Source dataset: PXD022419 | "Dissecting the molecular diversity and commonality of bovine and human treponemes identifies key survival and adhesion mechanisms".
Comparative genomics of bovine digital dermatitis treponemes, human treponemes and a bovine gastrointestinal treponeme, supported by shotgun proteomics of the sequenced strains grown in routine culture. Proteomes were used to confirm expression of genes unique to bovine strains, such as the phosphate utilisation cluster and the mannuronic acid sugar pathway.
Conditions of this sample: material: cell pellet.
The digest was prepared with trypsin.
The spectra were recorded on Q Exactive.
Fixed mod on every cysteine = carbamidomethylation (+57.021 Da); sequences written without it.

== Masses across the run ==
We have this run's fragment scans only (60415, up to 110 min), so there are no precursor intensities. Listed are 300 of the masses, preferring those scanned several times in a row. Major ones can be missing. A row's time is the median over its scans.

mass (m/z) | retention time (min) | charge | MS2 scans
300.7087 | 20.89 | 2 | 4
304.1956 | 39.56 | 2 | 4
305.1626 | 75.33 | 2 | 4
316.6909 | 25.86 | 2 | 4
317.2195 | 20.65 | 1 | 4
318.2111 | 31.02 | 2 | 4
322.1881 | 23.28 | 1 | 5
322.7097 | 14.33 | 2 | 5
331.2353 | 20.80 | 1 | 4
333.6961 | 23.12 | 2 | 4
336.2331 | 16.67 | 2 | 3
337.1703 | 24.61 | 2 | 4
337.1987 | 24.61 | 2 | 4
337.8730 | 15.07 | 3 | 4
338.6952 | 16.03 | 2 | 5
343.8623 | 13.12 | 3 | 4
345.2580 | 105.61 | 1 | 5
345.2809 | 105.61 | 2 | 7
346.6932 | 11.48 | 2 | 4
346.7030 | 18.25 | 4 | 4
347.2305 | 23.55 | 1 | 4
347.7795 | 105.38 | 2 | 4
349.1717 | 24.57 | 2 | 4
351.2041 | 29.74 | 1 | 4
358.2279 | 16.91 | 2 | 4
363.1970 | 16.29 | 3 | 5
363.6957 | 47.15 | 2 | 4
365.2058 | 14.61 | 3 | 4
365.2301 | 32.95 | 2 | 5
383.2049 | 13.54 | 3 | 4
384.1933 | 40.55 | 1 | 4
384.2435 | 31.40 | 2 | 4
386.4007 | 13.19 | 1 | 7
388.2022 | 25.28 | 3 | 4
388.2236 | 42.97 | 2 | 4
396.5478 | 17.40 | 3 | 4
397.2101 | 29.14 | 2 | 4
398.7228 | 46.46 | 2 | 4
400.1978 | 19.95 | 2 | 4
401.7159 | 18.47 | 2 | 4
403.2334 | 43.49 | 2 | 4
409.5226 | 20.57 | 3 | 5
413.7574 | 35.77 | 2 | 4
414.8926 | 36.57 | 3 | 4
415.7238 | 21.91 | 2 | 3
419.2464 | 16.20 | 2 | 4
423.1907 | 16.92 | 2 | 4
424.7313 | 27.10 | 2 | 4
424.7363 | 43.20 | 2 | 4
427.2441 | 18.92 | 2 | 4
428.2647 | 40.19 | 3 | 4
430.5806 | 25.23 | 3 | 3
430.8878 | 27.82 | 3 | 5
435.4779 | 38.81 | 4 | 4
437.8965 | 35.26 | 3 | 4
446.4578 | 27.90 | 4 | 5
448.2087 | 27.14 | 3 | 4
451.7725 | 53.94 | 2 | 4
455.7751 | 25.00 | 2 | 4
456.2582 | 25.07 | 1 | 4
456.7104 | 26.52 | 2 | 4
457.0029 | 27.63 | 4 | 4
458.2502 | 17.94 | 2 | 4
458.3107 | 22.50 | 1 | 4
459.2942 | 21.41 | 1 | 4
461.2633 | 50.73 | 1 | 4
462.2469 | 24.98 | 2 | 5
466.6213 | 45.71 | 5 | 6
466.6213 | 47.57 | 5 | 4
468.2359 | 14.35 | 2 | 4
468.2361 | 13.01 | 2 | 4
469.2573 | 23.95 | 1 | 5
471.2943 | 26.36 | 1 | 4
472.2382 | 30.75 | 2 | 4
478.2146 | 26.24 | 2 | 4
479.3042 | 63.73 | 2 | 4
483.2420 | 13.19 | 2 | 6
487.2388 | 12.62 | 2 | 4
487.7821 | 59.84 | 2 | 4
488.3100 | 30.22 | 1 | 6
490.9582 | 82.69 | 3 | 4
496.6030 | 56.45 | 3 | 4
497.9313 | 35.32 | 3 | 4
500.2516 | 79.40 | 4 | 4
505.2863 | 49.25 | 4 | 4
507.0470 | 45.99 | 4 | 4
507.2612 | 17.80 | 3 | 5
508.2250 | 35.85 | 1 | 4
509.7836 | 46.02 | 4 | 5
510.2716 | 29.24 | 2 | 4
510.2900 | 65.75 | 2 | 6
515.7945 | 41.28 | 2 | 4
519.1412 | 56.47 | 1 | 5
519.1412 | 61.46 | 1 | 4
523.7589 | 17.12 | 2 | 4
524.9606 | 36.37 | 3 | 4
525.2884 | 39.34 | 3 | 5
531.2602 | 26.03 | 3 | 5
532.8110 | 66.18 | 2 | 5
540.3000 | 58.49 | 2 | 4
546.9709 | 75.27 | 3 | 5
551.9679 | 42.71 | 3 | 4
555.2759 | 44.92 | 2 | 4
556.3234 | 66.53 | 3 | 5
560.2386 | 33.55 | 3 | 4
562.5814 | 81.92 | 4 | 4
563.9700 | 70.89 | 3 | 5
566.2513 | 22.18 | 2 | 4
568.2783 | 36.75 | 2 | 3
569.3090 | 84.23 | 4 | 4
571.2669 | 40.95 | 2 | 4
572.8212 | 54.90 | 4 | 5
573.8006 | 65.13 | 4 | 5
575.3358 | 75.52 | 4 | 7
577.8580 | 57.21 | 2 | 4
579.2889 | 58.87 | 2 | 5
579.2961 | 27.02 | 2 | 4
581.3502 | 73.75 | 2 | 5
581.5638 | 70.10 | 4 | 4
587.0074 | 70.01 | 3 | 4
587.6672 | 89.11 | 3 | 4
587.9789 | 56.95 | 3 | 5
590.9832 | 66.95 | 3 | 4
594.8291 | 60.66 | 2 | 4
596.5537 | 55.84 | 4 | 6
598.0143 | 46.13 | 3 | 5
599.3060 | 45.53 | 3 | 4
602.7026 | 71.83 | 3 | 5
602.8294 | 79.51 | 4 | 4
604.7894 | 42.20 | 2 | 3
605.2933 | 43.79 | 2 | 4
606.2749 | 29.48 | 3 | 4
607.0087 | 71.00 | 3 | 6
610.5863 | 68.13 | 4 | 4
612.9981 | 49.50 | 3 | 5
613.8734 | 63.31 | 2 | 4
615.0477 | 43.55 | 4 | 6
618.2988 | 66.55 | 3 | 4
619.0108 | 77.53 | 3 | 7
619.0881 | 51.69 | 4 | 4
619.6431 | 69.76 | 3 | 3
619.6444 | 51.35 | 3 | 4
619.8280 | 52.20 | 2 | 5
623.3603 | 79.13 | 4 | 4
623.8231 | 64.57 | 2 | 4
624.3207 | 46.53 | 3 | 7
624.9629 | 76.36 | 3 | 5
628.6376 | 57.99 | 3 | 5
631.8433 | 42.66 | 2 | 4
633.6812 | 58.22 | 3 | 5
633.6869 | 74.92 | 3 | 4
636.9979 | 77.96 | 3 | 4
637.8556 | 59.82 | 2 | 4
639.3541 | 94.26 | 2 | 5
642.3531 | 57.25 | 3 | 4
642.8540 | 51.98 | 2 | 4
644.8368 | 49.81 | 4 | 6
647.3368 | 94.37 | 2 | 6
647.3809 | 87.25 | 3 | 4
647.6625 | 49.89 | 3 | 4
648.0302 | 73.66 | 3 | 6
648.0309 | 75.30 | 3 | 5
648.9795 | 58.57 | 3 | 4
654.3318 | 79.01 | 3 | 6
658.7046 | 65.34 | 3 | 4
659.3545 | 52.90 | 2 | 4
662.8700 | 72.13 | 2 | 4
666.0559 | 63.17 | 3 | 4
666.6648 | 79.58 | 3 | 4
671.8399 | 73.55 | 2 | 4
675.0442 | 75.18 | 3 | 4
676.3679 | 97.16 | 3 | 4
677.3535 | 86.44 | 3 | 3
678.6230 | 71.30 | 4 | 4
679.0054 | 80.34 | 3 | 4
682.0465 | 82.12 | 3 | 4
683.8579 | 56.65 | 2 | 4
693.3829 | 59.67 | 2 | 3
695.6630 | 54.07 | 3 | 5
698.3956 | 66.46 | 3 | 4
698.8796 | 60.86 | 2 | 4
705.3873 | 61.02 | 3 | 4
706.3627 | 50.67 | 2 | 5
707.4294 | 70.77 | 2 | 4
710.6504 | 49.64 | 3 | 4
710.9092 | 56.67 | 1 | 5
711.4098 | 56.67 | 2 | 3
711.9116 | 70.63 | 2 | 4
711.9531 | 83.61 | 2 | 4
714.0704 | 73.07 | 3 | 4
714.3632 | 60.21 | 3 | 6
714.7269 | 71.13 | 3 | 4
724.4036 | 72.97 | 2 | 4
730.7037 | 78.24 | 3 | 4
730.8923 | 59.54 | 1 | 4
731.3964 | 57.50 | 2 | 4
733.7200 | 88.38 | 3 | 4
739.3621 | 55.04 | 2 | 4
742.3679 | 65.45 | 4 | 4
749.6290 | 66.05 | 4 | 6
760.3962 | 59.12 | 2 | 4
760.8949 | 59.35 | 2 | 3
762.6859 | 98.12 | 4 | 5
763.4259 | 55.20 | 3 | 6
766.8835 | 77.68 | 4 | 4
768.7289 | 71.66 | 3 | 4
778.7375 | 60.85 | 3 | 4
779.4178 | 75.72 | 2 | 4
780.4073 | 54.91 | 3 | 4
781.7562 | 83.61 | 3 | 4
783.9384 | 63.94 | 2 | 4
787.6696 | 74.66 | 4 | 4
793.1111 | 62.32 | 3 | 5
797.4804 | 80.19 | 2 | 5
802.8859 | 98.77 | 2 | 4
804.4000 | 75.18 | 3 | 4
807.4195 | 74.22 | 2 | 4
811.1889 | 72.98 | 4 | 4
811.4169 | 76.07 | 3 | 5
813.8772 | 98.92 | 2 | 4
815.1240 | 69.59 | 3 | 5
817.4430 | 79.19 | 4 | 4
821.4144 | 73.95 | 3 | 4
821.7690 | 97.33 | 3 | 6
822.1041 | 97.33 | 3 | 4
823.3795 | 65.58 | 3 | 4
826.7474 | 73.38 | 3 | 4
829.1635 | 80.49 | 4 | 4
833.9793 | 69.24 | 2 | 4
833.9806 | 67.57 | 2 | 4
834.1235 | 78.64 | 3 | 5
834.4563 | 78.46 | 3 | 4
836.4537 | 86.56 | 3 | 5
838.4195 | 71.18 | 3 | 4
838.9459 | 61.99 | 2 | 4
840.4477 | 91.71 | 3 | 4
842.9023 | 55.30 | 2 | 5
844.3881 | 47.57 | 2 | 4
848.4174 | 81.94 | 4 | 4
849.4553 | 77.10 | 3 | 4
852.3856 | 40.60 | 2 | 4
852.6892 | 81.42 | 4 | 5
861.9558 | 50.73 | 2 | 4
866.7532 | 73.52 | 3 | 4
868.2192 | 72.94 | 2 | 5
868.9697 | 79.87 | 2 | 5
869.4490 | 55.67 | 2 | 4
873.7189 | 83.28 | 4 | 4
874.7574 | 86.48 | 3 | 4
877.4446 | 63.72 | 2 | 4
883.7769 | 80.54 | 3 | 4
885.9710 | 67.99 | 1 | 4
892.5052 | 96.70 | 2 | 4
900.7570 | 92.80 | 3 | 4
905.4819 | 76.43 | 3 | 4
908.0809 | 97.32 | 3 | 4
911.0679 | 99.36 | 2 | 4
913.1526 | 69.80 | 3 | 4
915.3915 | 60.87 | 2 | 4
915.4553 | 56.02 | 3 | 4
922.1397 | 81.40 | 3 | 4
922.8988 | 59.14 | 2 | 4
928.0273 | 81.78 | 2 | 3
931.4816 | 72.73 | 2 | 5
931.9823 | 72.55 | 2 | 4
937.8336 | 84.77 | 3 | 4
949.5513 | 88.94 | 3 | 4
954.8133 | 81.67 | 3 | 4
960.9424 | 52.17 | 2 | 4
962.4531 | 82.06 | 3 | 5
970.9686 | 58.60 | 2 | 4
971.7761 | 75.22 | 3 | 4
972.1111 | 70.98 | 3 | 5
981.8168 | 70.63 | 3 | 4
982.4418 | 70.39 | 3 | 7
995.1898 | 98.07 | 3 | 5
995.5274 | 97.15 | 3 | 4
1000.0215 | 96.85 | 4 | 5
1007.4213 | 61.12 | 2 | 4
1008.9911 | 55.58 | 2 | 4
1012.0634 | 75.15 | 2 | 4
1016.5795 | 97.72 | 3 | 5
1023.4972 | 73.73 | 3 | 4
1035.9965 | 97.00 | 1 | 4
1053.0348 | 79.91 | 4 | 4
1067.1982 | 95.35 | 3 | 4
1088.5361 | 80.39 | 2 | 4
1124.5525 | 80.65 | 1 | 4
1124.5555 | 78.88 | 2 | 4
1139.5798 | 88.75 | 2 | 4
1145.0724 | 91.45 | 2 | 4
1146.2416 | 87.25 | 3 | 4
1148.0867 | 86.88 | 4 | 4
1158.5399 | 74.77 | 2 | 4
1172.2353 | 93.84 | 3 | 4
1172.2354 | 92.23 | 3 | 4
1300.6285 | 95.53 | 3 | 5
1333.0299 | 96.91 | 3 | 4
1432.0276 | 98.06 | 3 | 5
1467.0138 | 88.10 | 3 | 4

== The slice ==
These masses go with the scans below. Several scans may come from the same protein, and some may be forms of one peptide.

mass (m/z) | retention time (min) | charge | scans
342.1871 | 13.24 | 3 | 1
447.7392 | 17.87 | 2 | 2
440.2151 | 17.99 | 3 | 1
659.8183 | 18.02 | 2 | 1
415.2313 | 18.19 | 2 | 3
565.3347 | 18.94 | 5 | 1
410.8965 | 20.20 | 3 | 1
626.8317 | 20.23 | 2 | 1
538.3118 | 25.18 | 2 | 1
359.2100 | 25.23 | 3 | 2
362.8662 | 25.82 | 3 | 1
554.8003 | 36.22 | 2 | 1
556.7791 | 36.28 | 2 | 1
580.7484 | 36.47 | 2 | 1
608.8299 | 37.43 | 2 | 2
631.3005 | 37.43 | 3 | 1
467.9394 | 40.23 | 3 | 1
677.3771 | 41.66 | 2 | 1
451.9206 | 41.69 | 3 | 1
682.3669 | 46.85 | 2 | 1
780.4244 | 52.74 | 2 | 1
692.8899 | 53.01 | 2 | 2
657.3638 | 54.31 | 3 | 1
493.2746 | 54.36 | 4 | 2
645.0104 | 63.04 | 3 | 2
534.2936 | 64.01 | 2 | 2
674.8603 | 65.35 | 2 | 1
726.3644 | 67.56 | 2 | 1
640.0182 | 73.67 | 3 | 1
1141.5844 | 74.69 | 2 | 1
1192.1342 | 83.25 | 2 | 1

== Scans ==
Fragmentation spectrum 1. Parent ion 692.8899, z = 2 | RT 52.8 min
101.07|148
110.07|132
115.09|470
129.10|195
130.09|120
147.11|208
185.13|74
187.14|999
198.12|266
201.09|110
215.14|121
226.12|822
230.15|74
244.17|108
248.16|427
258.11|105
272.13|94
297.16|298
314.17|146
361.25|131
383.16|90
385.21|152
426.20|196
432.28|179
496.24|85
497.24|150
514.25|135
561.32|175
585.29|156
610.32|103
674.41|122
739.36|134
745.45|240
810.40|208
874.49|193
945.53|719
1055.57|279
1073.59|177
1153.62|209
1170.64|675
Likeliest peptide: TIPQAEALEAITK
Confidence: 0.99
Not ruled out: none
Peak labels: {"a2": 187.14, "PQ internal": 226.12, "y9": 945.53, "y11": 1170.64, "y2": 248.16, "PQA internal": 297.16, "y10-H2O": 1055.57, "PQ-CO internal": 198.12, "y7": 745.45, "y11-NH3": 1153.62, "y1": 147.11, "PQAE internal": 426.20, "y1-H2O": 129.10, "y8": 874.49, "y4": 432.28, "y10": 1073.59, "y5": 561.32, "AEAL internal": 385.21, "PQAEA internal": 497.24, "imm Q": 101.07, "EAL internal": 314.17, "y3": 361.25, "y6": 674.41, "b2": 215.14, "y1-NH3": 130.09, "AE internal": 201.09, "PQAEAL internal": 610.32, "AEA internal": 272.13, "AL internal": 185.13, "y2-H2O": 230.15}

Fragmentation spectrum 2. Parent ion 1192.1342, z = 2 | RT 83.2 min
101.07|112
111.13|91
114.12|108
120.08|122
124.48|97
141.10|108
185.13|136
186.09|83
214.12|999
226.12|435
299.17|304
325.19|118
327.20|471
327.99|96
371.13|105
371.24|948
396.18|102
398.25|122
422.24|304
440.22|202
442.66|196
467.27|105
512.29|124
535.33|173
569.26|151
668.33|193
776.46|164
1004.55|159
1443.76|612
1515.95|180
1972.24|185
Likeliest peptide: NVLANIDAEPQVDEVLQLFQK
Confidence: 0.90
Not ruled out: none
Peak labels: {"b2": 214.12, "y12": 1443.76, "b3": 327.20, "PQ internal": 226.12, "y3": 422.24, "LAN internal": 299.17, "PQVD internal": 440.22, "PQVDEV internal": 668.33, "y4": 535.33, "y6": 776.46, "PQVDE internal": 569.26, "LA internal": 185.13, "b5": 512.29, "imm F": 120.08, "b4": 398.25, "PQV internal": 325.19, "imm Q": 101.07, "AN internal": 186.09}

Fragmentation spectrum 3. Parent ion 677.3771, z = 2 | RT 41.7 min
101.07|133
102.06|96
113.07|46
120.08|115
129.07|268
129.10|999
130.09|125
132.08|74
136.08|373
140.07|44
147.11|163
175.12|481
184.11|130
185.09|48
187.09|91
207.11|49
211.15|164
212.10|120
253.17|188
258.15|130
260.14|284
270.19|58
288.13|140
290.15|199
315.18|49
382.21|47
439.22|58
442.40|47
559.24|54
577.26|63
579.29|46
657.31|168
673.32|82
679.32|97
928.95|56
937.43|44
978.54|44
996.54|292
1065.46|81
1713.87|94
Likeliest peptide: QTKPLISFYEK
Confidence: 0.90
Not ruled out: none
Peak labels: {"y1-H2O": 129.10, "imm Y": 136.08, "y8": 996.54, "y1": 147.11, "a1": 101.07, "y2-H2O": 258.15, "y1-NH3": 130.09, "b2-H2O": 212.10, "imm F": 120.08, "imm E": 102.06, "y5": 673.32, "y3": 439.22, "y8-H2O": 978.54}

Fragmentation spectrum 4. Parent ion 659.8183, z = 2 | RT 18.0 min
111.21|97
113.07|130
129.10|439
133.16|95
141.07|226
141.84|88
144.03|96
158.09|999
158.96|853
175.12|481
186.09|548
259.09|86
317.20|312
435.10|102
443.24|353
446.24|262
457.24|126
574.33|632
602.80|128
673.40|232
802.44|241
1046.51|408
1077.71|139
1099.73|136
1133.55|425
Likeliest peptide: NASDEEVKEAAR
Confidence: 0.99
Not ruled out: none
Peak labels: {"a2": 158.09, "y5": 574.33, "b2": 186.09, "y1": 175.12, "y10": 1133.55, "y9": 1046.51, "y3": 317.20, "y4": 446.24, "y7": 802.44, "y6": 673.40, "y11^2+": 602.80, "y8-H2O^2+": 457.24, "EE internal": 259.09}

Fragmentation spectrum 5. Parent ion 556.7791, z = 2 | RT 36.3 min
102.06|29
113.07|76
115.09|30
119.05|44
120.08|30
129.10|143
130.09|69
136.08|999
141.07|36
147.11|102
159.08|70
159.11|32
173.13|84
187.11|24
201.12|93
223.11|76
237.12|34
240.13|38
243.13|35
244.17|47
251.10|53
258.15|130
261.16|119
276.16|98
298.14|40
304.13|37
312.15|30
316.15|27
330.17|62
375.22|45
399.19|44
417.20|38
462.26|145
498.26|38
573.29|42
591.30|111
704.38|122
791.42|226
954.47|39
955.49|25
Likeliest peptide: GTYSLESVEK
Confidence: 0.99
Not ruled out: none
Peak labels: {"imm Y": 136.08, "y7": 791.42, "y4": 462.26, "y1-H2O": 129.10, "y2-H2O": 258.15, "y6": 704.38, "y5": 591.30, "y1": 147.11, "y2": 276.16, "SL internal": 201.12, "SL-CO internal": 173.13, "YS-CO internal": 223.11, "b2": 159.08, "y1-NH3": 130.09, "SLE internal": 330.17, "YS internal": 251.10, "y3": 375.22, "y5-H2O": 573.29, "ESV-H2O internal": 298.14, "y8": 954.47, "SLES internal": 417.20, "b3-H2O": 304.13, "b2-H2O": 141.07, "LE internal": 243.13, "SV-CO internal": 159.11, "SLE-H2O internal": 312.15, "imm E": 102.06, "ESV internal": 316.15, "SV internal": 187.11}

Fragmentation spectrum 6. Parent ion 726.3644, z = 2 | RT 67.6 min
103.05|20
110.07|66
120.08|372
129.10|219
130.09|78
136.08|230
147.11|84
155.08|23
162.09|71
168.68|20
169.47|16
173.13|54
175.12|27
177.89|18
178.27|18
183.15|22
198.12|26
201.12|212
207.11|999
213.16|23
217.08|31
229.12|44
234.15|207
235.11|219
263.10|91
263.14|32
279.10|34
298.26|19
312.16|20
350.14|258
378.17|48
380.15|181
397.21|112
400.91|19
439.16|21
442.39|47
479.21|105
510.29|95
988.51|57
Likeliest peptide: DYTKYANKAYSK
Confidence: 0.65
Not ruled out: none
Peak labels: {"imm Y": 136.08, "y1-H2O": 129.10, "y2": 234.15, "b3": 380.15, "y3": 397.21, "y1": 147.11, "y1-NH3": 130.09, "b2": 279.10}

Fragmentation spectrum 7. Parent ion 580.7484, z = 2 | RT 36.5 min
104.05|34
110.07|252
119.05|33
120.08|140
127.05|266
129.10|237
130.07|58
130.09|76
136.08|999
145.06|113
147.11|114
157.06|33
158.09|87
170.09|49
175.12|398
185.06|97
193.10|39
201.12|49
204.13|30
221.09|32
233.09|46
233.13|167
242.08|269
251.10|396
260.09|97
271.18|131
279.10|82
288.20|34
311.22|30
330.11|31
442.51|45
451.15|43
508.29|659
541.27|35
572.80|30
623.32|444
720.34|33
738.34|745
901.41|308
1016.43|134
Likeliest peptide: GSDYDDGYLR
Confidence: 0.99
Not ruled out: none
Peak labels: {"imm Y": 136.08, "y6": 738.34, "y4": 508.29, "y5": 623.32, "y1": 175.12, "DY-CO internal": 251.10, "y7": 901.41, "b3-H2O": 242.08, "b2-H2O": 127.05, "y8": 1016.43, "y2-NH3": 271.18, "b2": 145.06, "b3": 260.09, "y1-NH3": 158.09, "DY internal": 279.10, "YDDG internal": 451.15, "GY-CO internal": 193.10, "y2": 288.20, "y6-H2O": 720.34, "GY internal": 221.09}

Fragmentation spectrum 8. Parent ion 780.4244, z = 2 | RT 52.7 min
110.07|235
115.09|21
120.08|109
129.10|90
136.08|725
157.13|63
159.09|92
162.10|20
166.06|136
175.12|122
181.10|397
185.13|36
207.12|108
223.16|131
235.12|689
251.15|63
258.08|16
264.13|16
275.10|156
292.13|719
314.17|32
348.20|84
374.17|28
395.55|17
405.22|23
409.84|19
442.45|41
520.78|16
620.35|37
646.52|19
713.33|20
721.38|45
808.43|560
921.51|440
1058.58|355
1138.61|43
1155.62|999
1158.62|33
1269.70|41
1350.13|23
Likeliest peptide: YQIPHISTGQIFR
Confidence: 0.99
Not ruled out: none
Peak labels: {"y10": 1155.62, "imm Y": 136.08, "b2": 292.13, "PH internal": 235.12, "y7": 808.43, "y8": 921.51, "y9": 1058.58, "imm H": 110.07, "b2-NH3": 275.10, "HI-CO internal": 223.16, "y1": 175.12, "imm F": 120.08, "PH-CO internal": 207.12, "IPH internal": 348.20, "HI internal": 251.15, "y10-NH3": 1138.61, "y5": 620.35, "STGQ internal": 374.17, "b3": 405.22, "y9-H2O^2+": 520.78, "a2": 264.13}

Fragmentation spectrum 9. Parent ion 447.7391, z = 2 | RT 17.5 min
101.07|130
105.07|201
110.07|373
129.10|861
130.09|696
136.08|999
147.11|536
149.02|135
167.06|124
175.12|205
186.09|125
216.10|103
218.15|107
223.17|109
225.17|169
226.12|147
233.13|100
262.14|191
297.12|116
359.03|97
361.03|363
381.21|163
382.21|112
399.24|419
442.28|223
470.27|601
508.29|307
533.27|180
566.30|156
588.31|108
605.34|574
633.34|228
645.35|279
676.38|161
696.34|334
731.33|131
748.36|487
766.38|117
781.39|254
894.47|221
Likeliest peptide: RLEAYDK
Confidence: 0.99
Not ruled out: none
Peak labels: {"imm Y": 136.08, "y1-H2O": 129.10, "y1-NH3": 130.09, "b4": 470.27, "a5": 605.34, "y1": 147.11, "b6": 748.36, "b3": 399.24, "b5": 633.34, "a4": 442.28, "prec": 894.47, "y2": 262.14, "b6-NH3": 731.33, "b3-NH3": 382.21}

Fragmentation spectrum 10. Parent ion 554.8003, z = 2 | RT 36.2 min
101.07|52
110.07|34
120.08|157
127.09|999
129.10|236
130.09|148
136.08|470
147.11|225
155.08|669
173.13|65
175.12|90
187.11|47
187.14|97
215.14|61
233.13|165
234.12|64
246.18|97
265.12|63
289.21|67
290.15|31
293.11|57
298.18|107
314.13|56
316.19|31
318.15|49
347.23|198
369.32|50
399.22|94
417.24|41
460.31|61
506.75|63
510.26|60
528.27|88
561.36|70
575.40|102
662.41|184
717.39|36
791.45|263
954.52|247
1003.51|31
Likeliest peptide: GPYETTLTVK
Confidence: 0.99
Not ruled out: none
Peak labels: {"a2": 127.09, "b2": 155.08, "imm Y": 136.08, "y7": 791.45, "y8": 954.52, "y1-H2O": 129.10, "y1": 147.11, "y3": 347.23, "y6": 662.41, "y1-NH3": 130.09, "TTL-H2O internal": 298.18, "TL-CO internal": 187.14, "y2": 246.18, "y5": 561.36, "YE-CO internal": 265.12, "y4": 460.31, "TL internal": 215.14, "YE internal": 293.11, "b3": 318.15, "TTLT internal": 417.24, "a3": 290.15, "TTL internal": 316.19}

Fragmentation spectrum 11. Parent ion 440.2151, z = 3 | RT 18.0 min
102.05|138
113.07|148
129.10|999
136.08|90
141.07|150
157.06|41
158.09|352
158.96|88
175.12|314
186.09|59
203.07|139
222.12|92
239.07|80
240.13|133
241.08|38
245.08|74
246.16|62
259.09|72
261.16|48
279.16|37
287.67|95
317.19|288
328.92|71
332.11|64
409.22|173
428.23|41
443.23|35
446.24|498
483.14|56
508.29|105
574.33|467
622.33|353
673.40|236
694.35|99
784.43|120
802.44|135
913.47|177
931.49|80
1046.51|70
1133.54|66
Same neutral mass as scan 4, in a different charge state and at about the same time. Recurring here: that scan's y1, y3, y4, y5, y6, y7, y9 and y10.
Likeliest peptide: NASDEEVKEAAR
Confidence: 0.99
Not ruled out: none
Peak labels: {"y4": 446.24, "y5": 574.33, "a2": 158.09, "y1": 175.12, "y3": 317.19, "y6": 673.40, "y8-H2O": 913.47, "SD internal": 203.07, "y7": 802.44, "y7-H2O": 784.43, "y5^2+": 287.67, "y8": 931.49, "DE internal": 245.08, "EE internal": 259.09, "y9": 1046.51, "y10": 1133.54, "SDE internal": 332.11, "y2": 246.16, "b2": 186.09, "y4-H2O": 428.23, "EE-H2O internal": 241.08, "y5-NH3^2+": 279.16}

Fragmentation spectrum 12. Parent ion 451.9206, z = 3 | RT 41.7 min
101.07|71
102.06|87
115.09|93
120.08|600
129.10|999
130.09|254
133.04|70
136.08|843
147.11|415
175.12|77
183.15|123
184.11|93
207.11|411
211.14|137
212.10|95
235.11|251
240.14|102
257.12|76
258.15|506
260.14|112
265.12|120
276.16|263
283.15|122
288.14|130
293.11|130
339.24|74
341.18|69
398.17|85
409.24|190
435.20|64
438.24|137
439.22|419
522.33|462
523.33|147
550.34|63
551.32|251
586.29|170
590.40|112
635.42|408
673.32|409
The same neutral mass as scan 3, in a different charge state and at about the same time. The peaks in common include scan 3's y1, y3 and y5.
Likeliest peptide: QTKPLISFYEK
Confidence: 0.99
Not ruled out: none
Peak labels: {"y1-H2O": 129.10, "imm Y": 136.08, "imm F": 120.08, "y2-H2O": 258.15, "y3": 439.22, "y1": 147.11, "SF-CO internal": 207.11, "y5": 673.32, "y2": 276.16, "y1-NH3": 130.09, "b5-NH3": 551.32, "SF internal": 235.11, "y4": 586.29, "b4-NH3": 438.24, "PL internal": 211.14, "YE internal": 293.11, "PL-CO internal": 183.15, "YE-CO internal": 265.12, "b2-H2O": 212.10, "imm E": 102.06, "SFY internal": 398.17, "KPL internal": 339.24, "a1": 101.07, "b3-NH3": 341.18, "b5-H2O": 550.34}

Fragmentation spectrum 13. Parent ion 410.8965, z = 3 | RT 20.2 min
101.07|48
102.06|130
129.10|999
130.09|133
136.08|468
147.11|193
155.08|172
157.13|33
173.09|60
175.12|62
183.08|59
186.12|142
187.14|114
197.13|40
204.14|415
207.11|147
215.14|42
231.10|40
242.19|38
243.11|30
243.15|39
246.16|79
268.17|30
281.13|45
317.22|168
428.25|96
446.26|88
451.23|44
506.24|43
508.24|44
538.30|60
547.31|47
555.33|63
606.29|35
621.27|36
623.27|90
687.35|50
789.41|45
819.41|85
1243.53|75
Likeliest peptide: EAIKNQTELGK
Confidence: 0.99
Not ruled out: none
Peak labels: {"y1-H2O": 129.10, "y2": 204.14, "y1": 147.11, "y3": 317.22, "y2-H2O": 186.12, "y1-NH3": 130.09, "a1": 102.06, "y4-H2O": 428.25, "y4": 446.26, "a2": 173.09, "b5-H2O": 538.30, "b2-H2O": 183.08, "imm Q": 101.07, "y5": 547.31, "y7": 789.41}

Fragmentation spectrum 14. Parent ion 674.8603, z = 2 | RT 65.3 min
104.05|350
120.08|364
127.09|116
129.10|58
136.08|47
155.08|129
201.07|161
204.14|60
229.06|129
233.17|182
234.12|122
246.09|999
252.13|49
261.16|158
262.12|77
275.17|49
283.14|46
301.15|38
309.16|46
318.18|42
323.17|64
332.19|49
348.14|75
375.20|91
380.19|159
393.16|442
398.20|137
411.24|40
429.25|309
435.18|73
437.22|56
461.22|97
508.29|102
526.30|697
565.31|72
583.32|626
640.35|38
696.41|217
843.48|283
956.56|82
Likeliest peptide: MNFIFLGPPGAGK
Confidence: 0.99
Not ruled out: none
Peak labels: {"b2": 246.09, "y6": 526.30, "y7": 583.32, "b3": 393.16, "imm F": 120.08, "imm M": 104.05, "y5": 429.25, "y9": 843.48, "y8": 696.41, "FI-CO internal": 233.17, "PPGAG internal": 380.19, "FI internal": 261.16, "b2-NH3": 229.06, "GP internal": 155.08, "NF-CO internal": 234.12, "GP-CO internal": 127.09, "NFI internal": 375.20, "y10": 956.56, "NF internal": 262.12, "PPGA internal": 323.17, "y2": 204.14, "y1-H2O": 129.10, "y3": 275.17, "y4": 332.19, "GPP internal": 252.13, "PGAG internal": 283.14, "GPPG internal": 309.16, "FLG internal": 318.18}

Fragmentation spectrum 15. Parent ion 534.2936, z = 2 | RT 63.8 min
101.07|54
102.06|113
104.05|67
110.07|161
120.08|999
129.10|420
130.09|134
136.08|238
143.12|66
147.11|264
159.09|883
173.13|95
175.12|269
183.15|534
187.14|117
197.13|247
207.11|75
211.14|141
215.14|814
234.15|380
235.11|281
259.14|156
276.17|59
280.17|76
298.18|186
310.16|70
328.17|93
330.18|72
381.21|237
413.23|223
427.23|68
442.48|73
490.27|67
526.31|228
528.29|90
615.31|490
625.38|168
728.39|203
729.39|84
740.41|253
Likeliest peptide: ELPLSFFSK
Confidence: 0.98
Not ruled out: none
Peak labels: {"imm F": 120.08, "a2": 215.14, "LP-CO internal": 183.15, "y5": 615.31, "y1-H2O": 129.10, "y2": 234.15, "SF internal": 235.11, "y1": 147.11, "y3": 381.21, "y7^2+": 413.23, "y6": 728.39, "PLS internal": 298.18, "LP internal": 211.14, "y1-NH3": 130.09, "a1": 102.06, "y4": 528.29, "PLS-H2O internal": 280.17, "SF-CO internal": 207.11}

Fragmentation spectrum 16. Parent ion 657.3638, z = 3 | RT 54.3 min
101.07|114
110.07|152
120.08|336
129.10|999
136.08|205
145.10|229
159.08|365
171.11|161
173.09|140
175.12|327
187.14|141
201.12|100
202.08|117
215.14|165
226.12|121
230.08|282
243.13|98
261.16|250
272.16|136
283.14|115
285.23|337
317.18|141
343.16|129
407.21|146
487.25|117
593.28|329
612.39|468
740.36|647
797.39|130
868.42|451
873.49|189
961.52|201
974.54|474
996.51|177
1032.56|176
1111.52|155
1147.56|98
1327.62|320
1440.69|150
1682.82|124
Likeliest peptide: IDHAVNFVISTDKILER
Confidence: 0.60
Not ruled out: none
Peak labels: {"imm F": 120.08, "y1": 175.12, "y8": 961.52, "imm H": 110.07, "b7": 797.39, "a2": 201.12}

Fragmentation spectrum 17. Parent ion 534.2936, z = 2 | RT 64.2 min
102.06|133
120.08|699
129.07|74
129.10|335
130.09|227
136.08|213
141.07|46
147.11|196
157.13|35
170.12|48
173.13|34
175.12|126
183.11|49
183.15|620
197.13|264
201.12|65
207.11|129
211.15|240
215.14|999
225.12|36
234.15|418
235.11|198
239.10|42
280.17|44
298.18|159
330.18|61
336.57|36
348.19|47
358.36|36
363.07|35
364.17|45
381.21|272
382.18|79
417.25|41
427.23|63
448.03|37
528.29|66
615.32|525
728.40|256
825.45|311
Same precursor as scan 15 and at about the same time. The peaks in common include scan 15's y1, y2, y3, y4, y5 and y6.
Likeliest peptide: ELPLSFFSK
Confidence: 0.98
Not ruled out: none
Peak labels: {"a2": 215.14, "imm F": 120.08, "LP-CO internal": 183.15, "y5": 615.32, "y2": 234.15, "y1-H2O": 129.10, "y7": 825.45, "y3": 381.21, "y6": 728.40, "LP internal": 211.15, "y1-NH3": 130.09, "SF internal": 235.11, "y1": 147.11, "PLS internal": 298.18, "a1": 102.06, "SF-CO internal": 207.11, "SFF internal": 382.18, "y4": 528.29, "LS internal": 201.12, "LSF-H2O internal": 330.18, "LS-H2O internal": 183.11, "LSF internal": 348.19, "SFF-H2O internal": 364.17, "PLS-H2O internal": 280.17, "b2-H2O": 225.12, "LS-CO internal": 173.13}

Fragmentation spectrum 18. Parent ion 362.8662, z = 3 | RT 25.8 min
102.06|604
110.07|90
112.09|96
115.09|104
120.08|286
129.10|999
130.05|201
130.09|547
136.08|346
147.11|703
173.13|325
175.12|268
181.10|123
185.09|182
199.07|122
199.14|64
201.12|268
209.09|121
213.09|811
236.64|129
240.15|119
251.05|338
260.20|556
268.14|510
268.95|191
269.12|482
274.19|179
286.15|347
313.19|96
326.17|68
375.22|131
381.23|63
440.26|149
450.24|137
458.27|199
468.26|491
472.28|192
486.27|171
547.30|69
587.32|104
Likeliest peptide: ERLSEPDIK
Confidence: 0.99
Not ruled out: none
Peak labels: {"y1-H2O": 129.10, "PD internal": 213.09, "y1": 147.11, "a1": 102.06, "y2": 260.20, "y1-NH3": 130.09, "b2-H2O": 268.14, "b4-H2O": 468.26, "b2-NH3": 269.12, "b2": 286.15, "LS-CO internal": 173.13, "LS internal": 201.12, "a4": 458.27, "y4": 472.28, "PD-CO internal": 185.09, "b4": 486.27, "y3": 375.22, "y4^2+": 236.64, "imm R-NH3": 112.09, "PDI internal": 326.17, "b3-H2O": 381.23}

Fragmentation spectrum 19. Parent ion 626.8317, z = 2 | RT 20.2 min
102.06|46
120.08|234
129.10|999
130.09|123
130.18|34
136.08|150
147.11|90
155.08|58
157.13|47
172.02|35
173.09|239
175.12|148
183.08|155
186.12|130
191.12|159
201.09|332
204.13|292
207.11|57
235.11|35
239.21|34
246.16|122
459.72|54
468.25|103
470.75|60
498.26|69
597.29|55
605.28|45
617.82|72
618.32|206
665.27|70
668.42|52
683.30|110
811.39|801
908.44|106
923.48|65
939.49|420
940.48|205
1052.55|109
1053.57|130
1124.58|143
Compared with scan 13, this peptide measures about 21.98 Da heavier. Shared peaks include that scan's y1 and y2. Shifted by that mass: scan 13's y4 to 468.25, y7 to 811.39.
Likeliest peptide: EAIKNQTELGK, carrying a sodium ion in place of a proton (+21.982 Da) at an undetermined site
Confidence: 0.90
Not ruled out: none
Peak labels: {"y1-H2O": 129.10, "y7": 811.39, "y8": 939.49, "b2": 201.09, "y2": 204.13, "a2": 173.09, "b2-H2O": 183.08, "y2-H2O": 186.12, "y1-NH3": 130.09, "y4": 468.25, "y1": 147.11, "b8-H2O^2+": 459.72, "a1": 102.06}

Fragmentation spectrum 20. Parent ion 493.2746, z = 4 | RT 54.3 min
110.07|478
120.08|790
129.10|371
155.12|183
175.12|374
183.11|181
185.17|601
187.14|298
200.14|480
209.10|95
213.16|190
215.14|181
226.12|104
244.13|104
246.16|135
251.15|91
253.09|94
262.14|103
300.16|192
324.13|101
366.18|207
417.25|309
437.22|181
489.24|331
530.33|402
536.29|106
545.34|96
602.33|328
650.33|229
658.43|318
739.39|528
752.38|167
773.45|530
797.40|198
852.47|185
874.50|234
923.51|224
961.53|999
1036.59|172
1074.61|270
Likeliest peptide: IDHAVNFVISTDKILER
Confidence: 0.99
Not ruled out: none
Peak labels: {"y8": 961.53, "imm F": 120.08, "VI-CO internal": 185.17, "imm H": 110.07, "y4": 530.33, "y1": 175.12, "y5": 658.43, "y3": 417.25, "y9": 1074.61, "y7": 874.50, "b6": 650.33, "b3": 366.18, "b7": 797.40, "VI internal": 213.16, "b4": 437.22, "b5": 536.29, "DK internal": 244.13, "DHA internal": 324.13, "HA internal": 209.10, "DH internal": 253.09}
Probable second peptide in the scan: NLTIIALHIGGEAR, 3+, precursor 493.29. Ions: y2 246.16, y5 489.24, y6 602.33, y7 739.39, y8 852.47, y9 923.51, y10 1036.59

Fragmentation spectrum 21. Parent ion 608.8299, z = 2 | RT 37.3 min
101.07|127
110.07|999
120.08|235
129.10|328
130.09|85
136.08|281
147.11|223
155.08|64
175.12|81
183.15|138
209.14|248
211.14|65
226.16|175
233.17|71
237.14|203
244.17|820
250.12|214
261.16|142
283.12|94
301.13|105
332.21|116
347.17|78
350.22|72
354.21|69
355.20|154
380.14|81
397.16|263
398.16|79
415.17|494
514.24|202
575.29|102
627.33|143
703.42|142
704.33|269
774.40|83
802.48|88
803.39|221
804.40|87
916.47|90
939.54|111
Likeliest peptide: NYHVLFAQPK
Confidence: 0.99
Not ruled out: none
Peak labels: {"imm H": 110.07, "y2": 244.17, "b3": 415.17, "y1-H2O": 129.10, "imm Y": 136.08, "b3-H2O": 397.16, "HV-CO internal": 209.14, "imm F": 120.08, "y1": 147.11, "a2": 250.12, "HV internal": 237.14, "b4": 514.24, "y2-H2O": 226.16, "y3-NH3": 355.20, "b5": 627.33, "y6": 703.42, "LF internal": 261.16, "imm Q": 101.07, "y8": 939.54, "YH internal": 301.13, "y7": 802.48, "y1-NH3": 130.09, "b6": 774.40, "FAQ internal": 347.17, "HVL internal": 350.22, "LF-CO internal": 233.17, "y3-H2O": 354.21}

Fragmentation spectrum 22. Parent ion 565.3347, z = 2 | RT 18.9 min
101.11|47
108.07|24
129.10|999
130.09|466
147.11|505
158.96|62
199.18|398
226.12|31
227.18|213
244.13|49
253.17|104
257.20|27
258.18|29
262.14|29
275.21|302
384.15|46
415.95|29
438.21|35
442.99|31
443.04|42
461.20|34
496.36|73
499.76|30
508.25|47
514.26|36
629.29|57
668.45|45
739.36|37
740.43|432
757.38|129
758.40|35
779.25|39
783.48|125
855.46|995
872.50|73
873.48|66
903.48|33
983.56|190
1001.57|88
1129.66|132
Likeliest peptide: LIIREDDKK
Confidence: 0.99
Not ruled out: none
Peak labels: {"y1-H2O": 129.10, "b7": 855.46, "y1": 147.11, "y1-NH3": 130.09, "b6": 740.43, "a2": 199.18, "y2": 275.21, "b2": 227.18, "b8": 983.56, "prec": 1129.66, "b4": 496.36, "y4-H2O^2+": 244.13, "imm K": 101.11, "IRED internal": 514.26, "y7": 903.48, "y2-NH3": 258.18, "y2-H2O": 257.20}

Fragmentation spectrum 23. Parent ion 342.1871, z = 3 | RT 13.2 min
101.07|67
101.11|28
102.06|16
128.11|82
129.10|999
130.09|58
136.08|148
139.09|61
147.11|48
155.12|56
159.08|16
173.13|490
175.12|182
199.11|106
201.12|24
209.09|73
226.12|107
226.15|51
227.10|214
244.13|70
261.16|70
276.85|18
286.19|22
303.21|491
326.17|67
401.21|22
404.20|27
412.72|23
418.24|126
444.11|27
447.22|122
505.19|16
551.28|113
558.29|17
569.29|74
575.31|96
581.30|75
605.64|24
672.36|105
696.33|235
Likeliest peptide: TVKDYDKR
Confidence: 0.99
Not ruled out: none
Peak labels: {"y2": 303.21, "a2": 173.13, "y5": 696.33, "y1": 175.12, "imm Y": 136.08, "y3": 418.24, "y4": 581.30, "imm K": 101.11, "y6-NH3^2+": 404.20, "b2": 201.12, "y6^2+": 412.72, "y2-NH3": 286.19, "y3-NH3": 401.21}

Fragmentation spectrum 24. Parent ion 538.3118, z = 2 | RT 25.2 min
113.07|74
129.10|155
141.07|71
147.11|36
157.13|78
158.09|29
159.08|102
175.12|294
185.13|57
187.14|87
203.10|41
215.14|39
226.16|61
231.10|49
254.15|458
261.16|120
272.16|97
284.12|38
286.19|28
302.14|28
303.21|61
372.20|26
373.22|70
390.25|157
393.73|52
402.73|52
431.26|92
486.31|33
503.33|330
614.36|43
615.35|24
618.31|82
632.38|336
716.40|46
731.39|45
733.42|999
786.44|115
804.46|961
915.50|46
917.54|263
Likeliest peptide: GTLATEISKR
Confidence: 0.99
Not ruled out: none
Peak labels: {"y6": 733.42, "y7": 804.46, "b3-H2O": 254.15, "y5": 632.38, "y4": 503.33, "y1": 175.12, "y8": 917.54, "y3": 390.25, "y7-H2O": 786.44, "b2": 159.08, "b3": 272.16, "TL-CO internal": 187.14, "LA-CO internal": 157.13, "b2-H2O": 141.07, "y3-NH3": 373.22, "y2": 303.21, "LA internal": 185.13, "y7-H2O^2+": 393.73, "y7^2+": 402.73, "TE internal": 231.10, "y6-NH3": 716.40, "y5-H2O": 614.36, "TE-CO internal": 203.10, "TL internal": 215.14, "ATE-H2O internal": 284.12, "y4-NH3": 486.31, "y1-NH3": 158.09, "y2-NH3": 286.19, "ATE internal": 302.14, "y5-NH3": 615.35}

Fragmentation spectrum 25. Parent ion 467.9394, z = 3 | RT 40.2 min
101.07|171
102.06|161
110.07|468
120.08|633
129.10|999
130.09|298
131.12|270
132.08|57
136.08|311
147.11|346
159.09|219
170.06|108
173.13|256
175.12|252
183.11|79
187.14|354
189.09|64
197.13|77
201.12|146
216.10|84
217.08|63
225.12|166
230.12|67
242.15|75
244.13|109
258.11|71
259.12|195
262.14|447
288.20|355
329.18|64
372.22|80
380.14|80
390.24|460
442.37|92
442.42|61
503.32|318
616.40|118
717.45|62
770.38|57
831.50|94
Likeliest peptide: IQESLNTLIKDK
Confidence: 0.99
Not ruled out: none
Peak labels: {"y1-H2O": 129.10, "y3": 390.24, "y2": 262.14, "y1": 147.11, "y4": 503.32, "y1-NH3": 130.09, "imm Q": 101.07, "b2-NH3": 225.12, "imm E": 102.06, "y5": 616.40, "y2-H2O": 244.13, "y7": 831.50, "y3-H2O": 372.22, "b2": 242.15, "LNT internal": 329.18, "y6": 717.45}

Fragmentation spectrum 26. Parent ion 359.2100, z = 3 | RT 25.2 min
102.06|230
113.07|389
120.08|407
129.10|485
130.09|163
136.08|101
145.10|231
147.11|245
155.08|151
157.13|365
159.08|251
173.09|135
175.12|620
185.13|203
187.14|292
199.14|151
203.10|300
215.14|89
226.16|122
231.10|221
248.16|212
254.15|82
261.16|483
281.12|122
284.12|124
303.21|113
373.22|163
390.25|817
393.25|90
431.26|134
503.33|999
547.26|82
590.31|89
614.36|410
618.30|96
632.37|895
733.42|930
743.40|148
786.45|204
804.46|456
Same neutral mass as scan 24, in a different charge state and at about the same time. The peaks in common include scan 24's b2, y1, y2, y3, y4, y5, y6 and y7.
Likeliest peptide: GTLATEISKR
Confidence: 0.99
Not ruled out: none
Peak labels: {"y4": 503.33, "y6": 733.42, "y5": 632.37, "y3": 390.25, "y1": 175.12, "y7": 804.46, "y5-H2O": 614.36, "LA-CO internal": 157.13, "TE-CO internal": 203.10, "TL-CO internal": 187.14, "b2": 159.08, "AT-CO internal": 145.10, "imm E": 102.06, "TE internal": 231.10, "y7-H2O": 786.45, "LA internal": 185.13, "y3-NH3": 373.22, "AT-H2O internal": 155.08, "AT internal": 173.09, "y2": 303.21, "TL internal": 215.14, "b3-H2O": 254.15}

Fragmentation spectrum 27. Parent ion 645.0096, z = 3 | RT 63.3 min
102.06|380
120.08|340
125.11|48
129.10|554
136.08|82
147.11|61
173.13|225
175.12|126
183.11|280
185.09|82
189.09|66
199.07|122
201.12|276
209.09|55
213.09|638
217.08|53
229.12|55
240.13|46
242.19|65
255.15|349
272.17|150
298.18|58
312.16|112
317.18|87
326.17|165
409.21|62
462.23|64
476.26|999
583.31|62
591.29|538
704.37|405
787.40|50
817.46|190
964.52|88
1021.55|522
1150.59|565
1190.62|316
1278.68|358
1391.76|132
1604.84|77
Likeliest peptide: LSEPDIKEGFILDGFPR
Confidence: 0.99
Not ruled out: none
Peak labels: {"y4": 476.26, "PD internal": 213.09, "y10": 1150.59, "y5": 591.29, "y9": 1021.55, "y6": 704.37, "imm E": 102.06, "y11": 1278.68, "y2-NH3": 255.15, "imm F": 120.08, "b2-H2O": 183.11, "b2": 201.12, "a2": 173.13, "y7": 817.46, "PDI internal": 326.17, "y2": 272.17, "y12": 1391.76, "y1": 175.12, "SE-H2O internal": 199.07, "b3-H2O": 312.16, "y8": 964.52, "PD-CO internal": 185.09, "SE-CO internal": 189.09, "IK internal": 242.19, "KEGF internal": 462.23, "b4-H2O": 409.21, "PDIKE internal": 583.31, "DI internal": 229.12, "SE internal": 217.08}

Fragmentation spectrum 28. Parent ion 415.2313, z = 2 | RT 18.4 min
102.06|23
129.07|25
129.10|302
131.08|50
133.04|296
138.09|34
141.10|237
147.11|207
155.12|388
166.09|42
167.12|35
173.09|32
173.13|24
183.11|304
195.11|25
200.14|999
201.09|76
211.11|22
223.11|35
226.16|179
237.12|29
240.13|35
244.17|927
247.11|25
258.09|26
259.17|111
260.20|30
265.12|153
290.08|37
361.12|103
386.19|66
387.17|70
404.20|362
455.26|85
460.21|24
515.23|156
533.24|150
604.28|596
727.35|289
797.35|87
Likeliest peptide: unassigned

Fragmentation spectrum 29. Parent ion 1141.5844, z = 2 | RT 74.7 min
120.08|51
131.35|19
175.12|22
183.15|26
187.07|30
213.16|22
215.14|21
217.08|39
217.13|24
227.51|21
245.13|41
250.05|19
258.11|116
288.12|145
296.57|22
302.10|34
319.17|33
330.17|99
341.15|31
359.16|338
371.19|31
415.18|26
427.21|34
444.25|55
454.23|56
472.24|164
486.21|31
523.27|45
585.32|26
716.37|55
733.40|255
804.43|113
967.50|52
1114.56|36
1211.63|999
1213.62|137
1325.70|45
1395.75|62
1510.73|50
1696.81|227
Likeliest peptide: ITDAAIGEDALPFYAPIGFSGR as its M+1 isotope
Confidence: 0.99
Not ruled out: none
Peak labels: {"y11": 1211.63, "TDAA internal": 359.16, "y7": 733.40, "y16": 1696.81, "b5": 472.24, "TDA internal": 288.12, "DAA internal": 258.11, "y8": 804.43, "b3": 330.17, "y13": 1395.75, "b5-H2O": 454.23, "a5": 444.25, "y7-NH3": 716.37, "y9": 967.50, "imm F": 120.08, "y5": 523.27, "PF internal": 245.13, "TD internal": 217.08, "y10": 1114.56, "y3": 319.17, "DAAI internal": 371.19, "DA internal": 187.07, "IGED internal": 415.18, "b6": 585.32, "PF-CO internal": 217.13, "y1": 175.12, "b2": 215.14}

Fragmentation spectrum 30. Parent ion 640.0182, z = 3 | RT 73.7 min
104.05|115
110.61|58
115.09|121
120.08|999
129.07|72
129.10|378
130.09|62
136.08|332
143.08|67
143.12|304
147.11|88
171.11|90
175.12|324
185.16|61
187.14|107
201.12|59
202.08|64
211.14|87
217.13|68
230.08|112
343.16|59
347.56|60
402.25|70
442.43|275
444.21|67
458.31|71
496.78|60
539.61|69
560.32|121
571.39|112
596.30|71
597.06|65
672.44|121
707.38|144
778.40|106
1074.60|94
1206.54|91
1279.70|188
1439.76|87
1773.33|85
Likeliest peptide: AVMDSGALVSDSLTIALVR
Confidence: 0.90
Not ruled out: none
Peak labels: {"y1": 175.12, "a2": 143.12, "y6": 672.44, "imm M": 104.05, "y5": 571.39, "b2": 171.11, "y4": 458.31}

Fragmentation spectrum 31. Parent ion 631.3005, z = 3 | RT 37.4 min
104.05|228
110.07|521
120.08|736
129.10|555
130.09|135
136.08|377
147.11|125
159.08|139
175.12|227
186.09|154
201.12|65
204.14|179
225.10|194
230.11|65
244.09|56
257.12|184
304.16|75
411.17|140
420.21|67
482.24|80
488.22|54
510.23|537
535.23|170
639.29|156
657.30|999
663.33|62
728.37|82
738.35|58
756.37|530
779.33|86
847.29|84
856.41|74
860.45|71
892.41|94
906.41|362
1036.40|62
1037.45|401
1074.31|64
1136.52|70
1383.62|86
Likeliest peptide: HSADVFVVMGGEKDSEGK
Confidence: 0.99
Not ruled out: none
Peak labels: {"b6": 657.30, "imm F": 120.08, "y1-H2O": 129.10, "b5": 510.23, "b7": 756.37, "imm H": 110.07, "y10": 1037.45, "y9": 906.41, "imm M": 104.05, "b2": 225.10, "y2": 204.14, "y5": 535.23, "b6-H2O": 639.29, "b4": 411.17, "SA internal": 159.08, "y1-NH3": 130.09, "y1": 147.11, "a7": 728.37, "a5": 482.24, "y11": 1136.52, "y4": 420.21, "y6": 663.33, "b7-H2O": 738.35, "GGE internal": 244.09}

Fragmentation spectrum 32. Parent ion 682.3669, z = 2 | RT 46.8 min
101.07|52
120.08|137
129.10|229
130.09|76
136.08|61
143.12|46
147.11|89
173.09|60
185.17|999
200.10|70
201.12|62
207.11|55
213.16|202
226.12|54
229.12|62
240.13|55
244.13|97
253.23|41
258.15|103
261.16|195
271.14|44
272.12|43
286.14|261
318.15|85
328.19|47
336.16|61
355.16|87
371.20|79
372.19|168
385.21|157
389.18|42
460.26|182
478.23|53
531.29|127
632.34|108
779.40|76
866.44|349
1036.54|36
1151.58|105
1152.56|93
Likeliest peptide: VIDGISFTAAQNK
Confidence: 0.99
Not ruled out: none
Peak labels: {"a2": 185.17, "y8": 866.44, "IDG internal": 286.14, "y1-H2O": 129.10, "b2": 213.16, "y2": 261.16, "y4": 460.26, "y3-NH3": 372.19, "b4": 385.21, "imm F": 120.08, "y5": 531.29, "y6": 632.34, "y11": 1151.58, "GIS internal": 258.15, "y2-NH3": 244.13, "y1": 147.11, "SFT-H2O internal": 318.15, "y3-H2O": 371.20, "y7": 779.40, "y1-NH3": 130.09, "AQ internal": 200.10, "IS internal": 201.12, "ID internal": 229.12, "SFT internal": 336.16, "TA internal": 173.09, "GIS-H2O internal": 240.13, "imm Q": 101.07, "b3": 328.19, "AAQ internal": 271.14, "y10": 1036.54}

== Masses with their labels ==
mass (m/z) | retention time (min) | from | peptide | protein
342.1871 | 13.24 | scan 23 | TVKDYDKR | Uncharacterized protein (A0A0B7GUX9)
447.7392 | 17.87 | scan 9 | RLEAYDK | adk
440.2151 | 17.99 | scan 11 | NASDEEVKEAAR | ABC transporter ATP-binding protein (A0A0B7GZ12)
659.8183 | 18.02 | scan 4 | NASDEEVKEAAR | ABC transporter ATP-binding protein (A0A0B7GZ12)
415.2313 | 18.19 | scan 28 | unknown | -
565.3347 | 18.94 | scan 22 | LIIREDDKK | adk
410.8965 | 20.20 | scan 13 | EAIKNQTELGK | adk
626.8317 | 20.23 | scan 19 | EAIKNQTELGK and a sodium ion in place of a proton (+21.982 Da), position not fixed by the fragments | adk
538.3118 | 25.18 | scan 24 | GTLATEISKR | adk
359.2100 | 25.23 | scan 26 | GTLATEISKR | adk
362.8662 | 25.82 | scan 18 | ERLSEPDIK | adk
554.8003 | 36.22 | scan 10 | GPYETTLTVK | Uncharacterized protein (A0A0B7GUX9)
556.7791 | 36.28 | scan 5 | GTYSLESVEK | Uncharacterized protein (A0A0B7GUX9)
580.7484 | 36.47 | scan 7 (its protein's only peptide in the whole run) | GSDYDDGYLR | Uncharacterized protein (A0AAE6IU50) (rests on one peptide)
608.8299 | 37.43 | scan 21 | NYHVLFAQPK | adk
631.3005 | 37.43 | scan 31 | HSADVFVVMGGEKDSEGK | Uncharacterized protein (A0A0B7GUX9)
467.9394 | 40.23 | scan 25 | IQESLNTLIKDK | ABC transporter ATP-binding protein (A0A0B7GZ12)
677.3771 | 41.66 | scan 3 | QTKPLISFYEK | adk
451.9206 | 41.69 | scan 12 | QTKPLISFYEK | adk
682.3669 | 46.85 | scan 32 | VIDGISFTAAQNK | ABC transporter ATP-binding protein (A0A0B7GZ12)
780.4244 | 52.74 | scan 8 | YQIPHISTGQIFR | adk
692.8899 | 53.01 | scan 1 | TIPQAEALEAITK | adk
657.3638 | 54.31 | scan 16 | IDHAVNFVISTDKILER (uncertain) | adk, if the peptide is right
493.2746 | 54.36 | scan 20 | IDHAVNFVISTDKILER | adk
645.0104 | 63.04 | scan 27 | LSEPDIKEGFILDGFPR | adk
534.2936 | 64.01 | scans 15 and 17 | ELPLSFFSK | ABC transporter ATP-binding protein (A0A0B7GZ12)
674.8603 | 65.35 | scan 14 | MNFIFLGPPGAGK | adk
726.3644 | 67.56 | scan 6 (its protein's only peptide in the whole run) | DYTKYANKAYSK (uncertain) | Uncharacterized protein (A0A1H9AUS4), if the peptide is right (rests on one peptide)
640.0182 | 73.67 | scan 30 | AVMDSGALVSDSLTIALVR | adk
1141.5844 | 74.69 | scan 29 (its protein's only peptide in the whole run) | ITDAAIGEDALPFYAPIGFSGR as its M+1 isotope | Uncharacterized protein (A0AAE6IU50) (rests on one peptide)
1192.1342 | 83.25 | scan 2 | NVLANIDAEPQVDEVLQLFQK | adk

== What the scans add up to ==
- Scans 1, 2, 3, 8, 9, 12, 13, 14, 18, 19, 20, 21, 22, 24, 26, 27 and 30: 14 peptides of Adenylate kinase (adk, A0A0B7GTS1, Treponema phagedenis). These scans cover residues 1-47, 51-118, 131-140, 152-160, 166-183 and 185-205 of its 209 residues. Scan 16 may belong here too.
- Scans 4, 11, 15, 17, 25 and 32: 4 peptides of ABC transporter ATP-binding protein (FUT82_03055, A0A0B7GZ12, Treponema phagedenis). These scans cover residues 101-109, 345-357, 430-441 and 505-516 of its 573 residues.
- Scans 5, 10, 23 and 31: 4 peptides of Uncharacterized protein (TPHV1_360002, A0A0B7GUX9, Treponema phagedenis). These scans cover residues 60-95 and 133-142 of its 497 residues.
- Scans 7 and 29: 2 peptides of Uncharacterized protein (FUT82_08095, A0AAE6IU50, Treponema phagedenis). These scans cover residues 121-152 of its 325 residues.